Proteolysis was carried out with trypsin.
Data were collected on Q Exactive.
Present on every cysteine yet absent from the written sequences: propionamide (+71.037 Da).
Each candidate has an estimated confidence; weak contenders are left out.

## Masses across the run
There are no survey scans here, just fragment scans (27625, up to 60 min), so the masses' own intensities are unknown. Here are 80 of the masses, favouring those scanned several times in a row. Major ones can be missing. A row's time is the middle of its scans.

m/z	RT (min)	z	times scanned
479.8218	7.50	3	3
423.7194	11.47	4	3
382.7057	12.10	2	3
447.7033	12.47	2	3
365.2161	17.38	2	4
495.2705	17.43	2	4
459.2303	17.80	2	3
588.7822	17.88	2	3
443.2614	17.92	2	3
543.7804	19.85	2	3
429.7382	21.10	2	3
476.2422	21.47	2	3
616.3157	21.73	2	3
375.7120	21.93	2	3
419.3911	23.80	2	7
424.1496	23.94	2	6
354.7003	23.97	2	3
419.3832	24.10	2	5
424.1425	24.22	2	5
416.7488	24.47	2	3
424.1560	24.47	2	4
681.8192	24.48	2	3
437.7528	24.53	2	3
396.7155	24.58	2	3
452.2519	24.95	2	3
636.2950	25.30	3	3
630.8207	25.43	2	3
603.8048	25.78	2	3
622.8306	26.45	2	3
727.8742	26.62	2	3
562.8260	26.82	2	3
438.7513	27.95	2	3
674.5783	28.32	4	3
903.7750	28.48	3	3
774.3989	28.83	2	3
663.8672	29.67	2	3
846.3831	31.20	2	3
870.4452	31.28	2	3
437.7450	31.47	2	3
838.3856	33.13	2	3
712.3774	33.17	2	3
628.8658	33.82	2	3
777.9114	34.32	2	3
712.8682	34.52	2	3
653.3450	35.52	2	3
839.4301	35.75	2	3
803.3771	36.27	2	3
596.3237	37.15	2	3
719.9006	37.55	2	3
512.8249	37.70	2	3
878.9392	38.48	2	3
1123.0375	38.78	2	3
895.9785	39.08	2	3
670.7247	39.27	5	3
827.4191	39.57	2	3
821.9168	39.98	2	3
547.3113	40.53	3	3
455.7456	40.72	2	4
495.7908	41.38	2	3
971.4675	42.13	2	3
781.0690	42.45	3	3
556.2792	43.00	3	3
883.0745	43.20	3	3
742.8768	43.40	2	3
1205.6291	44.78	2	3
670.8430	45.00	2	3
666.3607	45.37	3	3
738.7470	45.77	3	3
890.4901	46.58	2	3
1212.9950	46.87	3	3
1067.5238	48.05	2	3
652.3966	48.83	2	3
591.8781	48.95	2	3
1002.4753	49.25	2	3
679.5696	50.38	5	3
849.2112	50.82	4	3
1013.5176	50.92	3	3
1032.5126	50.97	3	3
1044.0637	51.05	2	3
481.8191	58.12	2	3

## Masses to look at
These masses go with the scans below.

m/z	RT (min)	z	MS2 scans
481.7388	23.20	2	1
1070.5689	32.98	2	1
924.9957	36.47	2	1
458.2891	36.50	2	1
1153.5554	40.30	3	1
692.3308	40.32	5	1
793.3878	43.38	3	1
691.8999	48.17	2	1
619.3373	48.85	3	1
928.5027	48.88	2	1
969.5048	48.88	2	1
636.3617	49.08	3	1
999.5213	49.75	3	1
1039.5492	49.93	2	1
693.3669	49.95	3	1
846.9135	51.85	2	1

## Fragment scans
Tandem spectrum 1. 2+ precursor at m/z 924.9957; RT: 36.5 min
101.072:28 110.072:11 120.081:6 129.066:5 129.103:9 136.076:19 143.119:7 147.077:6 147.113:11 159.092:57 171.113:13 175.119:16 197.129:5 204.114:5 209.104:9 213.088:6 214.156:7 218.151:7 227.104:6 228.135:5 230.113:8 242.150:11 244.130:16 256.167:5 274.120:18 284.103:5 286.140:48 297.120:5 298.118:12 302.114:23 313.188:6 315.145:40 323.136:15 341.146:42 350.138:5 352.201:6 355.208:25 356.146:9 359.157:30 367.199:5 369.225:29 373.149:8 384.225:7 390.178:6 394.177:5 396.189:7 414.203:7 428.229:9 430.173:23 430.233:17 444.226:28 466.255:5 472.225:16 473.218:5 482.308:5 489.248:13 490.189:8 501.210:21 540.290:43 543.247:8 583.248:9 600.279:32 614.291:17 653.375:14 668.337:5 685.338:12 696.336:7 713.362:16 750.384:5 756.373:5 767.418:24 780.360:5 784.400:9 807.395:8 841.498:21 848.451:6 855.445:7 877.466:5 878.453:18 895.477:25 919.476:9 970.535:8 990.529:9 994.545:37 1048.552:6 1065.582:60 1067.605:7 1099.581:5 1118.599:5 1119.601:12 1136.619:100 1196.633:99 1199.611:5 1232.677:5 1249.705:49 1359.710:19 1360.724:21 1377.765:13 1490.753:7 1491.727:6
Sequences that fit:
- VADWQIAAVQNIGQHAK	99%
Peak identities:
147.113,y1
218.151,y2
355.208,y3
540.290,y5
653.375,y6
767.418,y7
895.477,y8
994.545,y9
1065.582,y10
1136.619,y11
1249.705,y12
1377.765,y13
171.113,b2
286.140,b3
472.225,b4
600.279,b5
713.362,b6
784.400,b7
855.445,b8
129.103,y1-H2O
750.384,y7-NH3
878.453,y8-NH3
1048.552,y10-NH3
1119.601,y11-NH3
1232.677,y12-NH3
583.248,b5-NH3
696.336,b6-NH3
143.119,a2
444.226,a4
209.104,int HA
214.156,int QI-CO
228.135,int VQ
242.150,int QI
256.167,int IAA
274.120,int DW-CO
302.114,int DW
313.188,int QIA
315.145,int WQ
373.149,int ADW
384.225,int QIAA
428.229,int WQI
430.173,int DWQ
501.210,int ADWQ
101.072,imm. Q
110.072,imm. H
159.092,imm. W
Likely interfering peptide: ETQMYPEEPVYLPPR (2+), giving y1 175.119, b3 359.157, y3 369.225, y4 482.308, y7 841.498, y8 970.535, y9 1099.581, y10 1196.633

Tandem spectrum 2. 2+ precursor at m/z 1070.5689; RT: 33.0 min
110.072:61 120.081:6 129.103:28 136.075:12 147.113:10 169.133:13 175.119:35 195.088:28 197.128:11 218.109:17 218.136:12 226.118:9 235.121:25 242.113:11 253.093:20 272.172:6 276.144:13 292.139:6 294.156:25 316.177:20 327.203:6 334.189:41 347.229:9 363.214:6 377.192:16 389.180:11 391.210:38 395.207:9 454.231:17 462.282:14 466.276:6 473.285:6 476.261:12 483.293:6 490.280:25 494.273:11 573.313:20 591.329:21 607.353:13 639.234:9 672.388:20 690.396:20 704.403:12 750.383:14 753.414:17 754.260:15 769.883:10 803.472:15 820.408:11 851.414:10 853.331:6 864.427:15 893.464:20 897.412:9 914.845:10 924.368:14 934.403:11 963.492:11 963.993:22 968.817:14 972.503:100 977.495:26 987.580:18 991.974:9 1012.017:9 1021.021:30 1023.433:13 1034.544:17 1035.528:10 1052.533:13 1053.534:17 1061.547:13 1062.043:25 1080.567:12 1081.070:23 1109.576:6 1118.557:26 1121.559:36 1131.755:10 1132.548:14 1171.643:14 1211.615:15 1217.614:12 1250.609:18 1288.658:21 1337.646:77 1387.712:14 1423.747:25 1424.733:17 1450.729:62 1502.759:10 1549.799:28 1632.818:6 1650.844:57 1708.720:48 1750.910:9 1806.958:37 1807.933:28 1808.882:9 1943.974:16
Sequences that fit:
- VPHGVTVISESGINNYGQIR	90%
Peak identities:
175.119,y1
473.285,y4
750.383,y6
864.427,y7
1034.544,y9
1121.559,y10
1250.609,y11
1337.646,y12
1450.729,y13
1549.799,y14
1650.844,y15
1806.958,y17
1943.974,y18
972.503,y18^2
1021.021,y19^2
197.128,b2
334.189,b3
391.210,b4
490.280,b5
591.329,b6
690.396,b7
803.472,b8
1632.818,y15-H2O
963.492,y18-H2O^2
963.993,y18-NH3^2
1012.017,y19-H2O^2
316.177,b3-H2O
573.313,b6-H2O
672.388,b7-H2O
169.133,a2
363.214,a4
462.282,a5
1061.547,precursor-H2O^2
1062.043,precursor-NH3^2
195.088,int HG
235.121,int PH
292.139,int PHG
294.156,int HGV
395.207,int HGVT
110.072,imm. H
136.075,imm. Y
Likely interfering peptide: HDGEAEDVAVALNEQYQPR (2+), giving b2 253.093, y2 272.172, b6 639.234, b7 754.260, b8 853.331, b9 924.368, b10 1023.433, y9 1118.557, y11 1288.658, y13 1502.759

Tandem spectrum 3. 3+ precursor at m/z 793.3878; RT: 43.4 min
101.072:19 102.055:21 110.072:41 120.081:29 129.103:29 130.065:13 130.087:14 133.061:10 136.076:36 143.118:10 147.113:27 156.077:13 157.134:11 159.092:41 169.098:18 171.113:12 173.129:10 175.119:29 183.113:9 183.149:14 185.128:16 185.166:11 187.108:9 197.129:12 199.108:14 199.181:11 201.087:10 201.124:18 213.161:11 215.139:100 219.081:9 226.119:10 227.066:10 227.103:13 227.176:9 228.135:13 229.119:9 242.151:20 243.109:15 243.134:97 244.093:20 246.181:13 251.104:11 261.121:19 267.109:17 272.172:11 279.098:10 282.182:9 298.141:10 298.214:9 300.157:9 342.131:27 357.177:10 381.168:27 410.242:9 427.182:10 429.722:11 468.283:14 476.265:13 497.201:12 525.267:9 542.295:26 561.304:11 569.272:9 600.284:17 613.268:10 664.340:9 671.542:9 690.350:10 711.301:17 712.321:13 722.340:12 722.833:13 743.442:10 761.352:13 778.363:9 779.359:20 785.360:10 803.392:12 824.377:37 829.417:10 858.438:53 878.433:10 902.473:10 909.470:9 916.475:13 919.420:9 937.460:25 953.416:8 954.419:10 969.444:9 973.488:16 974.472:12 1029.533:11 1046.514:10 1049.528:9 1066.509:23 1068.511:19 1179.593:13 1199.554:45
Sequences that fit:
- LEIDVTEHEIPEDPAEEWVK	90%
Peak identities:
147.113,y1
246.181,y2
561.304,y4
690.350,y5
858.438,y7
429.722,y7^2
1199.554,y10
600.284,y10^2
1068.511,y18^2
243.134,b2
937.460,b8
1066.509,b9
1179.593,b10
129.103,y1-H2O
130.087,y1-NH3
215.139,a2
909.470,a8
298.141,int PAE
342.131,int PED
427.182,int PAEE
497.201,int TEHE
102.055,imm. E
110.072,imm. H
159.092,imm. W

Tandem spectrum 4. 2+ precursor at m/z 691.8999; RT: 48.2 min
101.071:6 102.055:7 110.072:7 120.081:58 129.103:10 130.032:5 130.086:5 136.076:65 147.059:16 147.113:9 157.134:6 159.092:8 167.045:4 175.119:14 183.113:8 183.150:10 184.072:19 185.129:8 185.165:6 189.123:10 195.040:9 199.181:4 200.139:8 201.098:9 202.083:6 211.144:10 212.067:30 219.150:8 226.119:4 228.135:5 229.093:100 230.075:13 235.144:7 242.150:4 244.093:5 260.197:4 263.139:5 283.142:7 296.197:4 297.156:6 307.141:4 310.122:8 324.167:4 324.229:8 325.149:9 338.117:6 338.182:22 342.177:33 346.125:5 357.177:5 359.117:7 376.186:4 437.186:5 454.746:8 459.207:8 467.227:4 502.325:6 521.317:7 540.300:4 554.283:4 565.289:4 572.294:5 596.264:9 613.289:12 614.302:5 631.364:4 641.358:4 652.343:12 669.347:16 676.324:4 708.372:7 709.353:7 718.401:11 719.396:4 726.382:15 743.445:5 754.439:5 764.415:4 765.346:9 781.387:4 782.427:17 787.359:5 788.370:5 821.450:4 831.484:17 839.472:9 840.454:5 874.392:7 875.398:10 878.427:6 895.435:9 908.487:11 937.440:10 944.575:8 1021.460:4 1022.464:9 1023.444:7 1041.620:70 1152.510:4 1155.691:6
Sequences that fit:
- NNLPLLSEELLK	99%
Peak identities:
147.113,y1
260.197,y2
502.325,y4
631.364,y5
718.401,y6
831.484,y7
944.575,y8
1041.620,y9
521.317,y9^2
229.093,b2
342.177,b3
129.103,y1-H2O
130.086,y1-NH3
212.067,b2-NH3
324.167,b3-H2O
325.149,b3-NH3
201.098,a2
324.229,int LPL
346.125,int SEE
459.207,int LSEE
540.300,int PLLSE
669.347,int PLLSEE
102.055,imm. E

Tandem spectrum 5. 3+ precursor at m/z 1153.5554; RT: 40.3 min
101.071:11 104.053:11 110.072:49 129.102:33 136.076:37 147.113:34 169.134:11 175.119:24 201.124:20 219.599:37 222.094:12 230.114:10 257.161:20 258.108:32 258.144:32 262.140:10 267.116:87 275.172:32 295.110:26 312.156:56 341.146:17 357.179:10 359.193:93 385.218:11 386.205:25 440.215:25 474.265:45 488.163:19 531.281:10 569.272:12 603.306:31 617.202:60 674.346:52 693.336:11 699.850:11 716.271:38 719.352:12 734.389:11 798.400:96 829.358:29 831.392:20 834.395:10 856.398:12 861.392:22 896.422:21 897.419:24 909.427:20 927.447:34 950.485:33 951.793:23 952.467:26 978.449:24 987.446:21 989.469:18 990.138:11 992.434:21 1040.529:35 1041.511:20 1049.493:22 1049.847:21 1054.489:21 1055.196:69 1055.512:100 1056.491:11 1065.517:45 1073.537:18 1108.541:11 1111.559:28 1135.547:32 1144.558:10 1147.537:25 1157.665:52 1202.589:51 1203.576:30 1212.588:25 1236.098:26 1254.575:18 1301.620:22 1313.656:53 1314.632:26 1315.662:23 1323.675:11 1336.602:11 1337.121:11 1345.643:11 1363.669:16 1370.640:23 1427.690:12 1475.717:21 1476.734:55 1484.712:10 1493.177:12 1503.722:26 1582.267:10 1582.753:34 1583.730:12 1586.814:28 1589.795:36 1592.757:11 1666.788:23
Sequences that fit:
- MYPVDLHMHTVASTHAYSTLHDYIAEAQQK as its M+1 isotope	99%
Peak identities:
147.113,y1
275.172,y2
474.265,y4
603.306,y5
674.346,y6
950.485,y8
1065.517,y9
1202.589,y10
1315.662,y11
1503.722,y13
1666.788,y14
1236.098,y22^2
1301.620,y23^2
1582.267,y28^2
295.110,b2
719.352,b6
856.398,b7
987.446,b8
1583.730,b14
896.422,b16^2
1254.575,b22^2
129.102,y1-H2O
257.161,y2-H2O
258.144,y2-NH3
386.205,y3-NH3
385.218,y7-H2O^2
699.850,y12-H2O^2
1108.541,y20-NH3^2
267.116,a2
1147.537,precursor-NH3^3
312.156,int PVD
359.193,int TVAS
693.336,int PVDLHM
101.071,imm. Q
104.053,imm. M
110.072,imm. H
136.076,imm. Y

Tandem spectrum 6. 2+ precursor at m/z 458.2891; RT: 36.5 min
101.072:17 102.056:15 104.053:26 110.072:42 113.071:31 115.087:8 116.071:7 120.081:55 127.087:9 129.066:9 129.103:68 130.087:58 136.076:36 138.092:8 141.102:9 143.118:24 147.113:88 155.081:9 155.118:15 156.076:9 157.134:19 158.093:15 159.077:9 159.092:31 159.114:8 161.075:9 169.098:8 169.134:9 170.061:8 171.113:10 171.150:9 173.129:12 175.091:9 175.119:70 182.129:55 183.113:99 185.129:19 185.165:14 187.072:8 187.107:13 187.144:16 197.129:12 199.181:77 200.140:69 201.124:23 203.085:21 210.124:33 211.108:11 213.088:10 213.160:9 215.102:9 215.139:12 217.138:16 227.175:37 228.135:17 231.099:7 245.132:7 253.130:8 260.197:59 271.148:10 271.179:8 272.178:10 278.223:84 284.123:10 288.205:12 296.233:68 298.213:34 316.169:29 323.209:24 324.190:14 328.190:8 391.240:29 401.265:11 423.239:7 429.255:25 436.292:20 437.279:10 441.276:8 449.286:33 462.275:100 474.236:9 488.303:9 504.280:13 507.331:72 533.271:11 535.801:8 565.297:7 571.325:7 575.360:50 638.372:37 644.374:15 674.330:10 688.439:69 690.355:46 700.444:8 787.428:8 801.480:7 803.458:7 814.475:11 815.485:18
Sequences that fit:
- QVLIAMIK	99%
Peak identities:
147.113,y1
260.197,y2
391.240,y3
462.275,y4
575.360,y5
688.439,y6
228.135,b2
129.103,y1-H2O
130.087,y1-NH3
210.124,b2-H2O
211.108,b2-NH3
323.209,b3-H2O
324.190,b3-NH3
436.292,b4-H2O
437.279,b4-NH3
507.331,b5-H2O
638.372,b6-H2O
101.072,a1
200.140,a2
449.286,precursor-H2O^2
298.213,int LIA
316.169,int IAM
429.255,int LIAM
104.053,imm. M

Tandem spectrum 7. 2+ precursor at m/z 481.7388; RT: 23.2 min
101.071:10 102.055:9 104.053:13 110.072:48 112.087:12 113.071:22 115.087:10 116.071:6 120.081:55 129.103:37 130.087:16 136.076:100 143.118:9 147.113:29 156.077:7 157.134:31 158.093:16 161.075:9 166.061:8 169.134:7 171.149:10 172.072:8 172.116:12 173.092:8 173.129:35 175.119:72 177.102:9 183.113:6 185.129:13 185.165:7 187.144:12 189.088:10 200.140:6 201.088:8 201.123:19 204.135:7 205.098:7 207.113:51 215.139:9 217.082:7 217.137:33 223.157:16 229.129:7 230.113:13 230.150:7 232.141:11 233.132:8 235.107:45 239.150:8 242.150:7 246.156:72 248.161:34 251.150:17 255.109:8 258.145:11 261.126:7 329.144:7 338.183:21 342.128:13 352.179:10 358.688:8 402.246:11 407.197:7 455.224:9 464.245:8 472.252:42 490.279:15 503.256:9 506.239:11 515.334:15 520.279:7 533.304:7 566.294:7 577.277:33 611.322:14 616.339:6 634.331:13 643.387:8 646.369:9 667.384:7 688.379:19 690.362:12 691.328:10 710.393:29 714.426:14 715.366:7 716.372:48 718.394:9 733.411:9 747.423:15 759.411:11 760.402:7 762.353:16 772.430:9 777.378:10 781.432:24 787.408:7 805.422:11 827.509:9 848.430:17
Sequences that fit:
- GNTLAEMAR	98%
Peak identities:
175.119,y1
246.156,y2
506.239,y4
577.277,y5
690.362,y6
172.072,b2
158.093,y1-NH3
229.129,y2-NH3
255.109,b3-H2O
102.055,imm. E
104.053,imm. M
112.087,imm. R-NH3

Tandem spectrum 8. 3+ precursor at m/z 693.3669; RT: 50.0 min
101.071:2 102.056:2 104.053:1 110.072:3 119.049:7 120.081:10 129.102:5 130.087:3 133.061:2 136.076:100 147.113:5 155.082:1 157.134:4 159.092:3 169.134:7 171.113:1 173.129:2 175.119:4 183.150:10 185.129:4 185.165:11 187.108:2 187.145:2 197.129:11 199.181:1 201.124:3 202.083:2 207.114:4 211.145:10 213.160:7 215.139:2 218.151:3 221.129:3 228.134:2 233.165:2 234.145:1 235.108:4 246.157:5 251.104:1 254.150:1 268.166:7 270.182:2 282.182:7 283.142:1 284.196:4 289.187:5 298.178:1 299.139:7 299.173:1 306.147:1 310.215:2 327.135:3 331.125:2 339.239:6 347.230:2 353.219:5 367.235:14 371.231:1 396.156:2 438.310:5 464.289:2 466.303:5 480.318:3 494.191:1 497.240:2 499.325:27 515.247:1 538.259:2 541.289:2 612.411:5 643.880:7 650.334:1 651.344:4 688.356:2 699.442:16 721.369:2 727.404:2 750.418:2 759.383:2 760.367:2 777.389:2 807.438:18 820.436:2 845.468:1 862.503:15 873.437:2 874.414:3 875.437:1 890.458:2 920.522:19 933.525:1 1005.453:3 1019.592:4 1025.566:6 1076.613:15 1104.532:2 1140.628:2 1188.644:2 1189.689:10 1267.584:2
Sequences that fit:
- LVALNSEYYYYSLPLAAK	99%
Peak identities:
147.113,y1
218.151,y2
289.187,y3
499.325,y5
612.411,y6
699.442,y7
862.503,y8
1025.566,y9
1188.644,y10
213.160,b2
284.196,b3
727.404,b7
890.458,b8
129.102,y1-H2O
130.087,y1-NH3
201.124,y2-NH3
845.468,y8-NH3
873.437,b8-NH3
185.165,a2
157.134,int AL-CO
171.113,int VA
183.150,int LP-CO
185.129,int AL
202.083,int NS
211.145,int LP
228.134,int LN
251.104,int YS
282.182,int PLA
298.178,int SLP
299.139,int YY-CO
299.173,int ALN
327.135,int YY
331.125,int NSE
353.219,int PLAA
494.191,int NSEY
102.056,imm. E
136.076,imm. Y

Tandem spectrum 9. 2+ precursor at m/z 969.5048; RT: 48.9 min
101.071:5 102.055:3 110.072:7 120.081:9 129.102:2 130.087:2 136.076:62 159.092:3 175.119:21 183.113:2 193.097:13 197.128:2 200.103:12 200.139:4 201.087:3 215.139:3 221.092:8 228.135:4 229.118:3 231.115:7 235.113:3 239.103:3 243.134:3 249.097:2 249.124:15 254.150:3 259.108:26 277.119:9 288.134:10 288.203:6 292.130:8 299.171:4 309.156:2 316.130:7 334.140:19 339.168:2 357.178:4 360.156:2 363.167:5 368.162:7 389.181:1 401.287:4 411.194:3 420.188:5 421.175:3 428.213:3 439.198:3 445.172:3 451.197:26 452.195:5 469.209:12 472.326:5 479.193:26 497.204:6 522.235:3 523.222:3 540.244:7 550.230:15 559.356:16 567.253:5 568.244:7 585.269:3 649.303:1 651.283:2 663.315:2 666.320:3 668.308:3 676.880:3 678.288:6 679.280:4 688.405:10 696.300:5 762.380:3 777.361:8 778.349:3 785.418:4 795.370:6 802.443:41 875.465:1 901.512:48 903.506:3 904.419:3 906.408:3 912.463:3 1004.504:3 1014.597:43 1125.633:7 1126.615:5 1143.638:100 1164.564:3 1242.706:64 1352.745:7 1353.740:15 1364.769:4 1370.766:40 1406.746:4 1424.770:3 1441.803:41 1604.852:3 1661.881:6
Sequences that fit:
- EFGYAQVEIVNESALLR	99%
Peak identities:
175.119,y1
288.203,y2
401.287,y3
472.326,y4
559.356,y5
688.405,y6
802.443,y7
901.512,y8
1014.597,y9
1143.638,y10
1242.706,y11
1370.766,y12
1441.803,y13
1661.881,y15
277.119,b2
334.140,b3
497.204,b4
568.244,b5
696.300,b6
795.370,b7
785.418,y7-NH3
1125.633,y10-H2O
1126.615,y10-NH3
1352.745,y12-H2O
1353.740,y12-NH3
676.880,y12-H2O^2
1424.770,y13-NH3
259.108,b2-H2O
316.130,b3-H2O
479.193,b4-H2O
550.230,b5-H2O
678.288,b6-H2O
777.361,b7-H2O
778.349,b7-NH3
906.408,b8-H2O
102.055,a1
249.124,a2
469.209,a4
540.244,a5
668.308,a6
193.097,int GY-CO
200.103,int AQ
200.139,int QV-CO
215.139,int EI-CO
221.092,int GY
228.135,int QV
229.118,int VE
243.134,int EI
292.130,int GYA
299.171,int AQV
339.168,int QVE-H2O
357.178,int QVE
363.167,int YAQ
368.162,int FGY
420.188,int GYAQ
428.213,int AQVE
439.198,int FGYA
101.071,imm. Q
120.081,imm. F
136.076,imm. Y

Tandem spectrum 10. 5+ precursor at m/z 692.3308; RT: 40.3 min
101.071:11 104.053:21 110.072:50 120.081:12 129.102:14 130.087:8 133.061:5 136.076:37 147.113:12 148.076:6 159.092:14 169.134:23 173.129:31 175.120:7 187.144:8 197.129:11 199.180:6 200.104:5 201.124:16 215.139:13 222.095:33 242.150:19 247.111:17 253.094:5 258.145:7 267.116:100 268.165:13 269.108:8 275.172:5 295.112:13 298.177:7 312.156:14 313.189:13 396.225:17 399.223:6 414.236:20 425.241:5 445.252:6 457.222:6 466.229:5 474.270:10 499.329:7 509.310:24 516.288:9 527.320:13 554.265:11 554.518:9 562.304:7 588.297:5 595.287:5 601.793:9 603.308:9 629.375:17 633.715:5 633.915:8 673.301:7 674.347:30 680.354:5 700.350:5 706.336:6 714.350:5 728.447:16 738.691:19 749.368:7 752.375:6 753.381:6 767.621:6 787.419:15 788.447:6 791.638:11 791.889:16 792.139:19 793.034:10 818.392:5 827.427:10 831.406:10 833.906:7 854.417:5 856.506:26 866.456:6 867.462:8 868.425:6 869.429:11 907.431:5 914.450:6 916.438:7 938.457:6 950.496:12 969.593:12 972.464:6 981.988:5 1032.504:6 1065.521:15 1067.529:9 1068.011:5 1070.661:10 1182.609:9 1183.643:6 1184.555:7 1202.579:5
Sequences that fit:
- MYPVDLHMHTVASTHAYSTLHDYIAEAQQK	90%
Peak identities:
147.113,y1
275.172,y2
474.270,y4
603.308,y5
674.347,y6
950.496,y8
1065.521,y9
1202.579,y10
601.793,y10^2
752.375,y13^2
833.906,y14^2
869.429,y15^2
295.112,b2
129.102,y1-H2O
130.087,y1-NH3
258.145,y2-NH3
700.350,y12-NH3^2
267.116,a2
312.156,int PVD
425.241,int PVDL
101.071,imm. Q
104.053,imm. M
110.072,imm. H
136.076,imm. Y

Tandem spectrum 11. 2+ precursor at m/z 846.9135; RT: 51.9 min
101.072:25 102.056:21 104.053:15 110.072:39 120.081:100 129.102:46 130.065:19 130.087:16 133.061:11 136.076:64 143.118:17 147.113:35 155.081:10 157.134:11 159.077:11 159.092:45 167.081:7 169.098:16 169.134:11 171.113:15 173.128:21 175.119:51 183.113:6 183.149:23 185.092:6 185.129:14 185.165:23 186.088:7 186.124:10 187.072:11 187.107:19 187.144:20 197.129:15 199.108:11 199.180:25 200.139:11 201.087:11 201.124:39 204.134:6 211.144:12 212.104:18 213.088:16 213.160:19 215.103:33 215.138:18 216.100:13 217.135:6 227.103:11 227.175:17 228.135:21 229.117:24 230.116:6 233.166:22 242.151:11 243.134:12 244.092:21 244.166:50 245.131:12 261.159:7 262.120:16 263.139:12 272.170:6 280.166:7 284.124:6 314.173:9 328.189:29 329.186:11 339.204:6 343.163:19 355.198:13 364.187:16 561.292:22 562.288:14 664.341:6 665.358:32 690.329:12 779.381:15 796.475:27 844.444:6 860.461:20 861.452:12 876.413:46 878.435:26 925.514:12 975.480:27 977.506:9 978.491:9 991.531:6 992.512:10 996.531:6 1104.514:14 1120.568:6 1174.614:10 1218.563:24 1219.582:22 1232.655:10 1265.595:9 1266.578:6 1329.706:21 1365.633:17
Sequences that fit:
- VDLFNEVWESTEPK	99%
Peak identities:
147.113,y1
244.166,y2
561.292,y5
690.329,y6
876.413,y7
975.480,y8
1104.514,y9
1218.563,y10
1365.633,y11
215.103,b2
328.189,b3
129.102,y1-H2O
130.087,y1-NH3
355.198,y3-H2O
187.107,a2
343.163,int NEV
102.056,imm. E
120.081,imm. F
159.092,imm. W

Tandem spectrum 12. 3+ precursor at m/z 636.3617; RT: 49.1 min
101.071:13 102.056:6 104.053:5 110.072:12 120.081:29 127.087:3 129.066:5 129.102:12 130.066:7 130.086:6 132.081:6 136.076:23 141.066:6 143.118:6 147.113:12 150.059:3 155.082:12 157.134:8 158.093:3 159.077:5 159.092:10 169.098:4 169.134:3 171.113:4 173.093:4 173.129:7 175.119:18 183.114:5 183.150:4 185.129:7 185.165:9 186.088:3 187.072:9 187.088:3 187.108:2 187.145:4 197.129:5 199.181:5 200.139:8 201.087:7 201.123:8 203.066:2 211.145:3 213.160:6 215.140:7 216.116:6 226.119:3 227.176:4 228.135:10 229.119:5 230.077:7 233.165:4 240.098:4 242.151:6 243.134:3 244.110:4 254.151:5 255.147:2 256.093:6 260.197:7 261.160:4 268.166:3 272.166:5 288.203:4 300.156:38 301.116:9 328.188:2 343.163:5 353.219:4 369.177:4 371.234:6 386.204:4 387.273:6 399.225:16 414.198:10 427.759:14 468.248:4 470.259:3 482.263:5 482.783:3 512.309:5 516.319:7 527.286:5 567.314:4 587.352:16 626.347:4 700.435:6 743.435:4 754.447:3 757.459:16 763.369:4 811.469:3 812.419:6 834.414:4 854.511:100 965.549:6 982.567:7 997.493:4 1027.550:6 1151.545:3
Sequences that fit:
- ADLVIADNLQPGIAEVIR	99%
Peak identities:
175.119,y1
288.203,y2
387.273,y3
516.319,y4
587.352,y5
700.435,y6
757.459,y7
854.511,y8
427.759,y8^2
982.567,y9
187.072,b2
300.156,b3
399.225,b4
512.309,b5
812.419,b8
158.093,y1-NH3
965.549,y9-NH3
482.783,y9-H2O^2
159.077,a2
242.151,int GIA
268.166,int PGI
301.116,int ADN
328.188,int DLV
343.163,int DNL
414.198,int IADN
468.248,int PGIAE
567.314,int PGIAEV
101.071,imm. Q
102.056,imm. E

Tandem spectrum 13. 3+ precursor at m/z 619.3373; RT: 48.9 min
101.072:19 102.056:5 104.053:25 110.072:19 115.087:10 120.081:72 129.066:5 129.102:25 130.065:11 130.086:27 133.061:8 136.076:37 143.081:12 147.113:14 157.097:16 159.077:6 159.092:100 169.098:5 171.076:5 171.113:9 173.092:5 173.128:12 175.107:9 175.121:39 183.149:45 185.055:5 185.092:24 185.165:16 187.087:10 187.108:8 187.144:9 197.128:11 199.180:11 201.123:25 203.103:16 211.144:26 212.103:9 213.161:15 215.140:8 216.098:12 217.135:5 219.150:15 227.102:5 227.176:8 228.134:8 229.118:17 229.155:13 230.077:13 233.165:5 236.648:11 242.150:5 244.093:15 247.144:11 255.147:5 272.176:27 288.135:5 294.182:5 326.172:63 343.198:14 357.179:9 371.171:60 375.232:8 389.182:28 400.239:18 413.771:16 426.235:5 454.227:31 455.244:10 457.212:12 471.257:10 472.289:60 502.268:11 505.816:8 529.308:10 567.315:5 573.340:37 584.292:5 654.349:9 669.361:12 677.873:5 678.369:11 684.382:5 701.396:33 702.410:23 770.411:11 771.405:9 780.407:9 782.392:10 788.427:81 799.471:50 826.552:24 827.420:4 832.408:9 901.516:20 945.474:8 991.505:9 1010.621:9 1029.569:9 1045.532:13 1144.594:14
Sequences that fit:
- TTWIPLDQLSQTPSLR	99%
Peak identities:
175.121,y1
375.232,y3
472.289,y4
236.648,y4^2
573.340,y5
701.396,y6
788.427,y7
901.516,y8
1029.569,y9
1144.594,y10
677.873,y12^2
203.103,b2
389.182,b3
502.268,b4
827.420,b7
228.134,y4-NH3^2
770.411,y7-H2O
771.405,y7-NH3
669.361,y12-NH3^2
185.092,b2-H2O
371.171,b3-H2O
175.107,a2
326.172,int PLD
357.179,int LDQ
454.227,int PLDQ
567.315,int PLDQL
654.349,int PLDQLS
101.072,imm. Q
159.092,imm. W

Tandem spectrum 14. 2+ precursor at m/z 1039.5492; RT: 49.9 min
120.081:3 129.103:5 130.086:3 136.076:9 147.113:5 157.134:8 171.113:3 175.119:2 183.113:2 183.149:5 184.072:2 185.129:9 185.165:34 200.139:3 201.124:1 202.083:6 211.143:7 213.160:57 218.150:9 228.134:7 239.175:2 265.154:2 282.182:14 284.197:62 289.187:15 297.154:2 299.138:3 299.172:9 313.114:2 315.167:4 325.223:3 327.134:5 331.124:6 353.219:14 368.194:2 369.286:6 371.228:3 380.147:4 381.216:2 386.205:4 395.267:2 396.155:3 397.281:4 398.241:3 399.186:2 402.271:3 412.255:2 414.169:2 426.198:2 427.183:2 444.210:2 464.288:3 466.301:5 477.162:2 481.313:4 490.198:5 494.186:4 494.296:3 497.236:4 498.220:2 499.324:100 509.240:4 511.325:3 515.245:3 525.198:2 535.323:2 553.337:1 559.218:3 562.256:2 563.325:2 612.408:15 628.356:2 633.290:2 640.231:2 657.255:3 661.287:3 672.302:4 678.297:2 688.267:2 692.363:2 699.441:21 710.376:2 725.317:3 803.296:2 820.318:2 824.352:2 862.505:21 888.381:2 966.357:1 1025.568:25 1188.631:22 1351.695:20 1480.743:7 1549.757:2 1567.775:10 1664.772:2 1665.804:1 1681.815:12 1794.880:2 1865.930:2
The same neutral mass as scan 8, at another charge and at about the same time. The peaks in common include that scan's y2, y3, y5, y6, y7, y8, y9 and y10.
Sequences that fit:
- LVALNSEYYYYSLPLAAK	99%
Peak identities:
147.113,y1
218.150,y2
289.187,y3
402.271,y4
499.324,y5
612.408,y6
699.441,y7
862.505,y8
1025.568,y9
1188.631,y10
1351.695,y11
1480.743,y12
1567.775,y13
1681.815,y14
1865.930,y16
213.160,b2
284.197,b3
397.281,b4
511.325,b5
129.103,y1-H2O
130.086,y1-NH3
200.139,y2-H2O
201.124,y2-NH3
1549.757,y13-H2O
1664.772,y14-NH3
494.296,b5-NH3
710.376,b7-NH3
185.165,a2
369.286,a4
157.134,int AL-CO
171.113,int VA
183.149,int LP-CO
184.072,int NS-H2O
185.129,int AL
202.083,int NS
211.143,int LP
228.134,int LN
282.182,int PLA
297.154,int LNS-H2O
299.138,int YY-CO
299.172,int ALN
313.114,int NSE-H2O
315.167,int LNS
327.134,int YY
331.124,int NSE
353.219,int PLAA
380.147,int SEY
386.205,int ALNS
395.267,int LPLA
396.155,int YYS-H2O
398.241,int VALN
414.169,int YYS
444.210,int LNSE
490.198,int YYY
494.186,int NSEY
136.076,imm. Y

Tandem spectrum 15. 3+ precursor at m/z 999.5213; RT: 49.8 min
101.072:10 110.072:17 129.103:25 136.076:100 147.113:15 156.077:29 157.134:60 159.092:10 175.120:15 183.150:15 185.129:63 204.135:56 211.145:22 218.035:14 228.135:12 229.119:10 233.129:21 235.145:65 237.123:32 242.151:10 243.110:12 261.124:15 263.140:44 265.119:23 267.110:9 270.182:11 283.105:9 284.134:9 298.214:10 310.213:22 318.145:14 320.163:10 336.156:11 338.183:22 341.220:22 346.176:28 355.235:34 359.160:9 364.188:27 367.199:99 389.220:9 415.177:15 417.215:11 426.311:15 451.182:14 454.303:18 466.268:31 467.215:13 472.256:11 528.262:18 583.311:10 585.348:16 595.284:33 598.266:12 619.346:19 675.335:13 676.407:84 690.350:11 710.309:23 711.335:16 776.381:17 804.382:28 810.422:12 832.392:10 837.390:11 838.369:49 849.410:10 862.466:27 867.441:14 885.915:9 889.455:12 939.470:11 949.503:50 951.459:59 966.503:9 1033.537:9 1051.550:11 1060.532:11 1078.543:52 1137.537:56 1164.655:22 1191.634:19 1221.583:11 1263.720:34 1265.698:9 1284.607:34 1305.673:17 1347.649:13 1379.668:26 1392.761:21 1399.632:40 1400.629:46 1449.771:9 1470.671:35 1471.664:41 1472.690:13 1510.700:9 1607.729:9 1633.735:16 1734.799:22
Sequences that fit:
- AIIGVMIESHLVEGNQNLESGEPLVYGK	99%
Peak identities:
147.113,y1
204.135,y2
367.199,y3
466.268,y4
676.407,y6
862.466,y8
949.503,y9
1078.543,y10
1191.634,y11
1305.673,y12
185.129,b2
298.214,b3
355.235,b4
454.303,b5
585.348,b6
1164.655,b11
1263.720,b12
1392.761,b13
1449.771,b14
129.103,y1-H2O
1060.532,y10-H2O
157.134,a2
426.311,a5
270.182,int IGV
310.213,int PLV
320.163,int VYG
338.183,int SHL
101.072,imm. Q
110.072,imm. H
136.076,imm. Y

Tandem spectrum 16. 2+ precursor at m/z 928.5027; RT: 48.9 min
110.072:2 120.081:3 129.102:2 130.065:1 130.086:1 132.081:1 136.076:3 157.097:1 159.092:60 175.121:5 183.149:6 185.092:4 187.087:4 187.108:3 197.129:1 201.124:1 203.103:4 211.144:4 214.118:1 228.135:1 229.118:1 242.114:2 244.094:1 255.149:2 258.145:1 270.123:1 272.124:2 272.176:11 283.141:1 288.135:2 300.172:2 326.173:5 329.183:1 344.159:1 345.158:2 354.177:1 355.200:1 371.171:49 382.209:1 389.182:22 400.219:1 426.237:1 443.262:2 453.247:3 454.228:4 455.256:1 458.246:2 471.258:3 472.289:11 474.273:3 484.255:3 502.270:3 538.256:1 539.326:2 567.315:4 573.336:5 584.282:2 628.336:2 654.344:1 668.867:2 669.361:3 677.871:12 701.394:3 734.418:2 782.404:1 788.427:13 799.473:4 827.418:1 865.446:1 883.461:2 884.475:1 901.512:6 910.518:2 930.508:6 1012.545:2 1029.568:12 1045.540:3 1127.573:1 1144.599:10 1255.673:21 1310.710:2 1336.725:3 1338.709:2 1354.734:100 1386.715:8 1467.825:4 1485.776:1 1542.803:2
Same neutral mass as scan 13, in a different charge state and at about the same time. The peaks in common include scan 13's y4, y5, y6, y7, y8, y9, y10 and y12^2.
Sequences that fit:
- TTWIPLDQLSQTPSLR	99%
Peak identities:
175.121,y1
472.289,y4
573.336,y5
701.394,y6
788.427,y7
901.512,y8
1029.568,y9
1144.599,y10
1354.734,y12
677.871,y12^2
1467.825,y13
734.418,y13^2
203.103,b2
389.182,b3
502.270,b4
1012.545,y9-NH3
1127.573,y10-NH3
1336.725,y12-H2O
668.867,y12-H2O^2
669.361,y12-NH3^2
185.092,b2-H2O
371.171,b3-H2O
484.255,b4-H2O
474.273,a4
183.149,int IP-CO
201.124,int LS
211.144,int IP
229.118,int LD
244.094,int DQ
270.123,int TW-H2O
272.176,int WI-CO
288.135,int TW
300.172,int WI
326.173,int PLD
329.183,int QLS
454.228,int PLDQ
567.315,int PLDQL
654.344,int PLDQLS
159.092,imm. W

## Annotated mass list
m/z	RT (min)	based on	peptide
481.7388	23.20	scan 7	GNTLAEMAR
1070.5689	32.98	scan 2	VPHGVTVISESGINNYGQIR
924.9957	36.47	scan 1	VADWQIAAVQNIGQHAK
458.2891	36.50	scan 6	QVLIAMIK
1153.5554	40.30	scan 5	MYPVDLHMHTVASTHAYSTLHDYIAEAQQK as its M+1 isotope
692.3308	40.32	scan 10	MYPVDLHMHTVASTHAYSTLHDYIAEAQQK
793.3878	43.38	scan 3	LEIDVTEHEIPEDPAEEWVK
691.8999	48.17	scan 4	NNLPLLSEELLK
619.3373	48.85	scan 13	TTWIPLDQLSQTPSLR
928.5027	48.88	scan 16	TTWIPLDQLSQTPSLR
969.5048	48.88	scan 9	EFGYAQVEIVNESALLR
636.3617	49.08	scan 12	ADLVIADNLQPGIAEVIR
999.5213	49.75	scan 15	AIIGVMIESHLVEGNQNLESGEPLVYGK
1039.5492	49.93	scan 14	LVALNSEYYYYSLPLAAK
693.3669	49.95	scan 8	LVALNSEYYYYSLPLAAK
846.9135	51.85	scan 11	VDLFNEVWESTEPK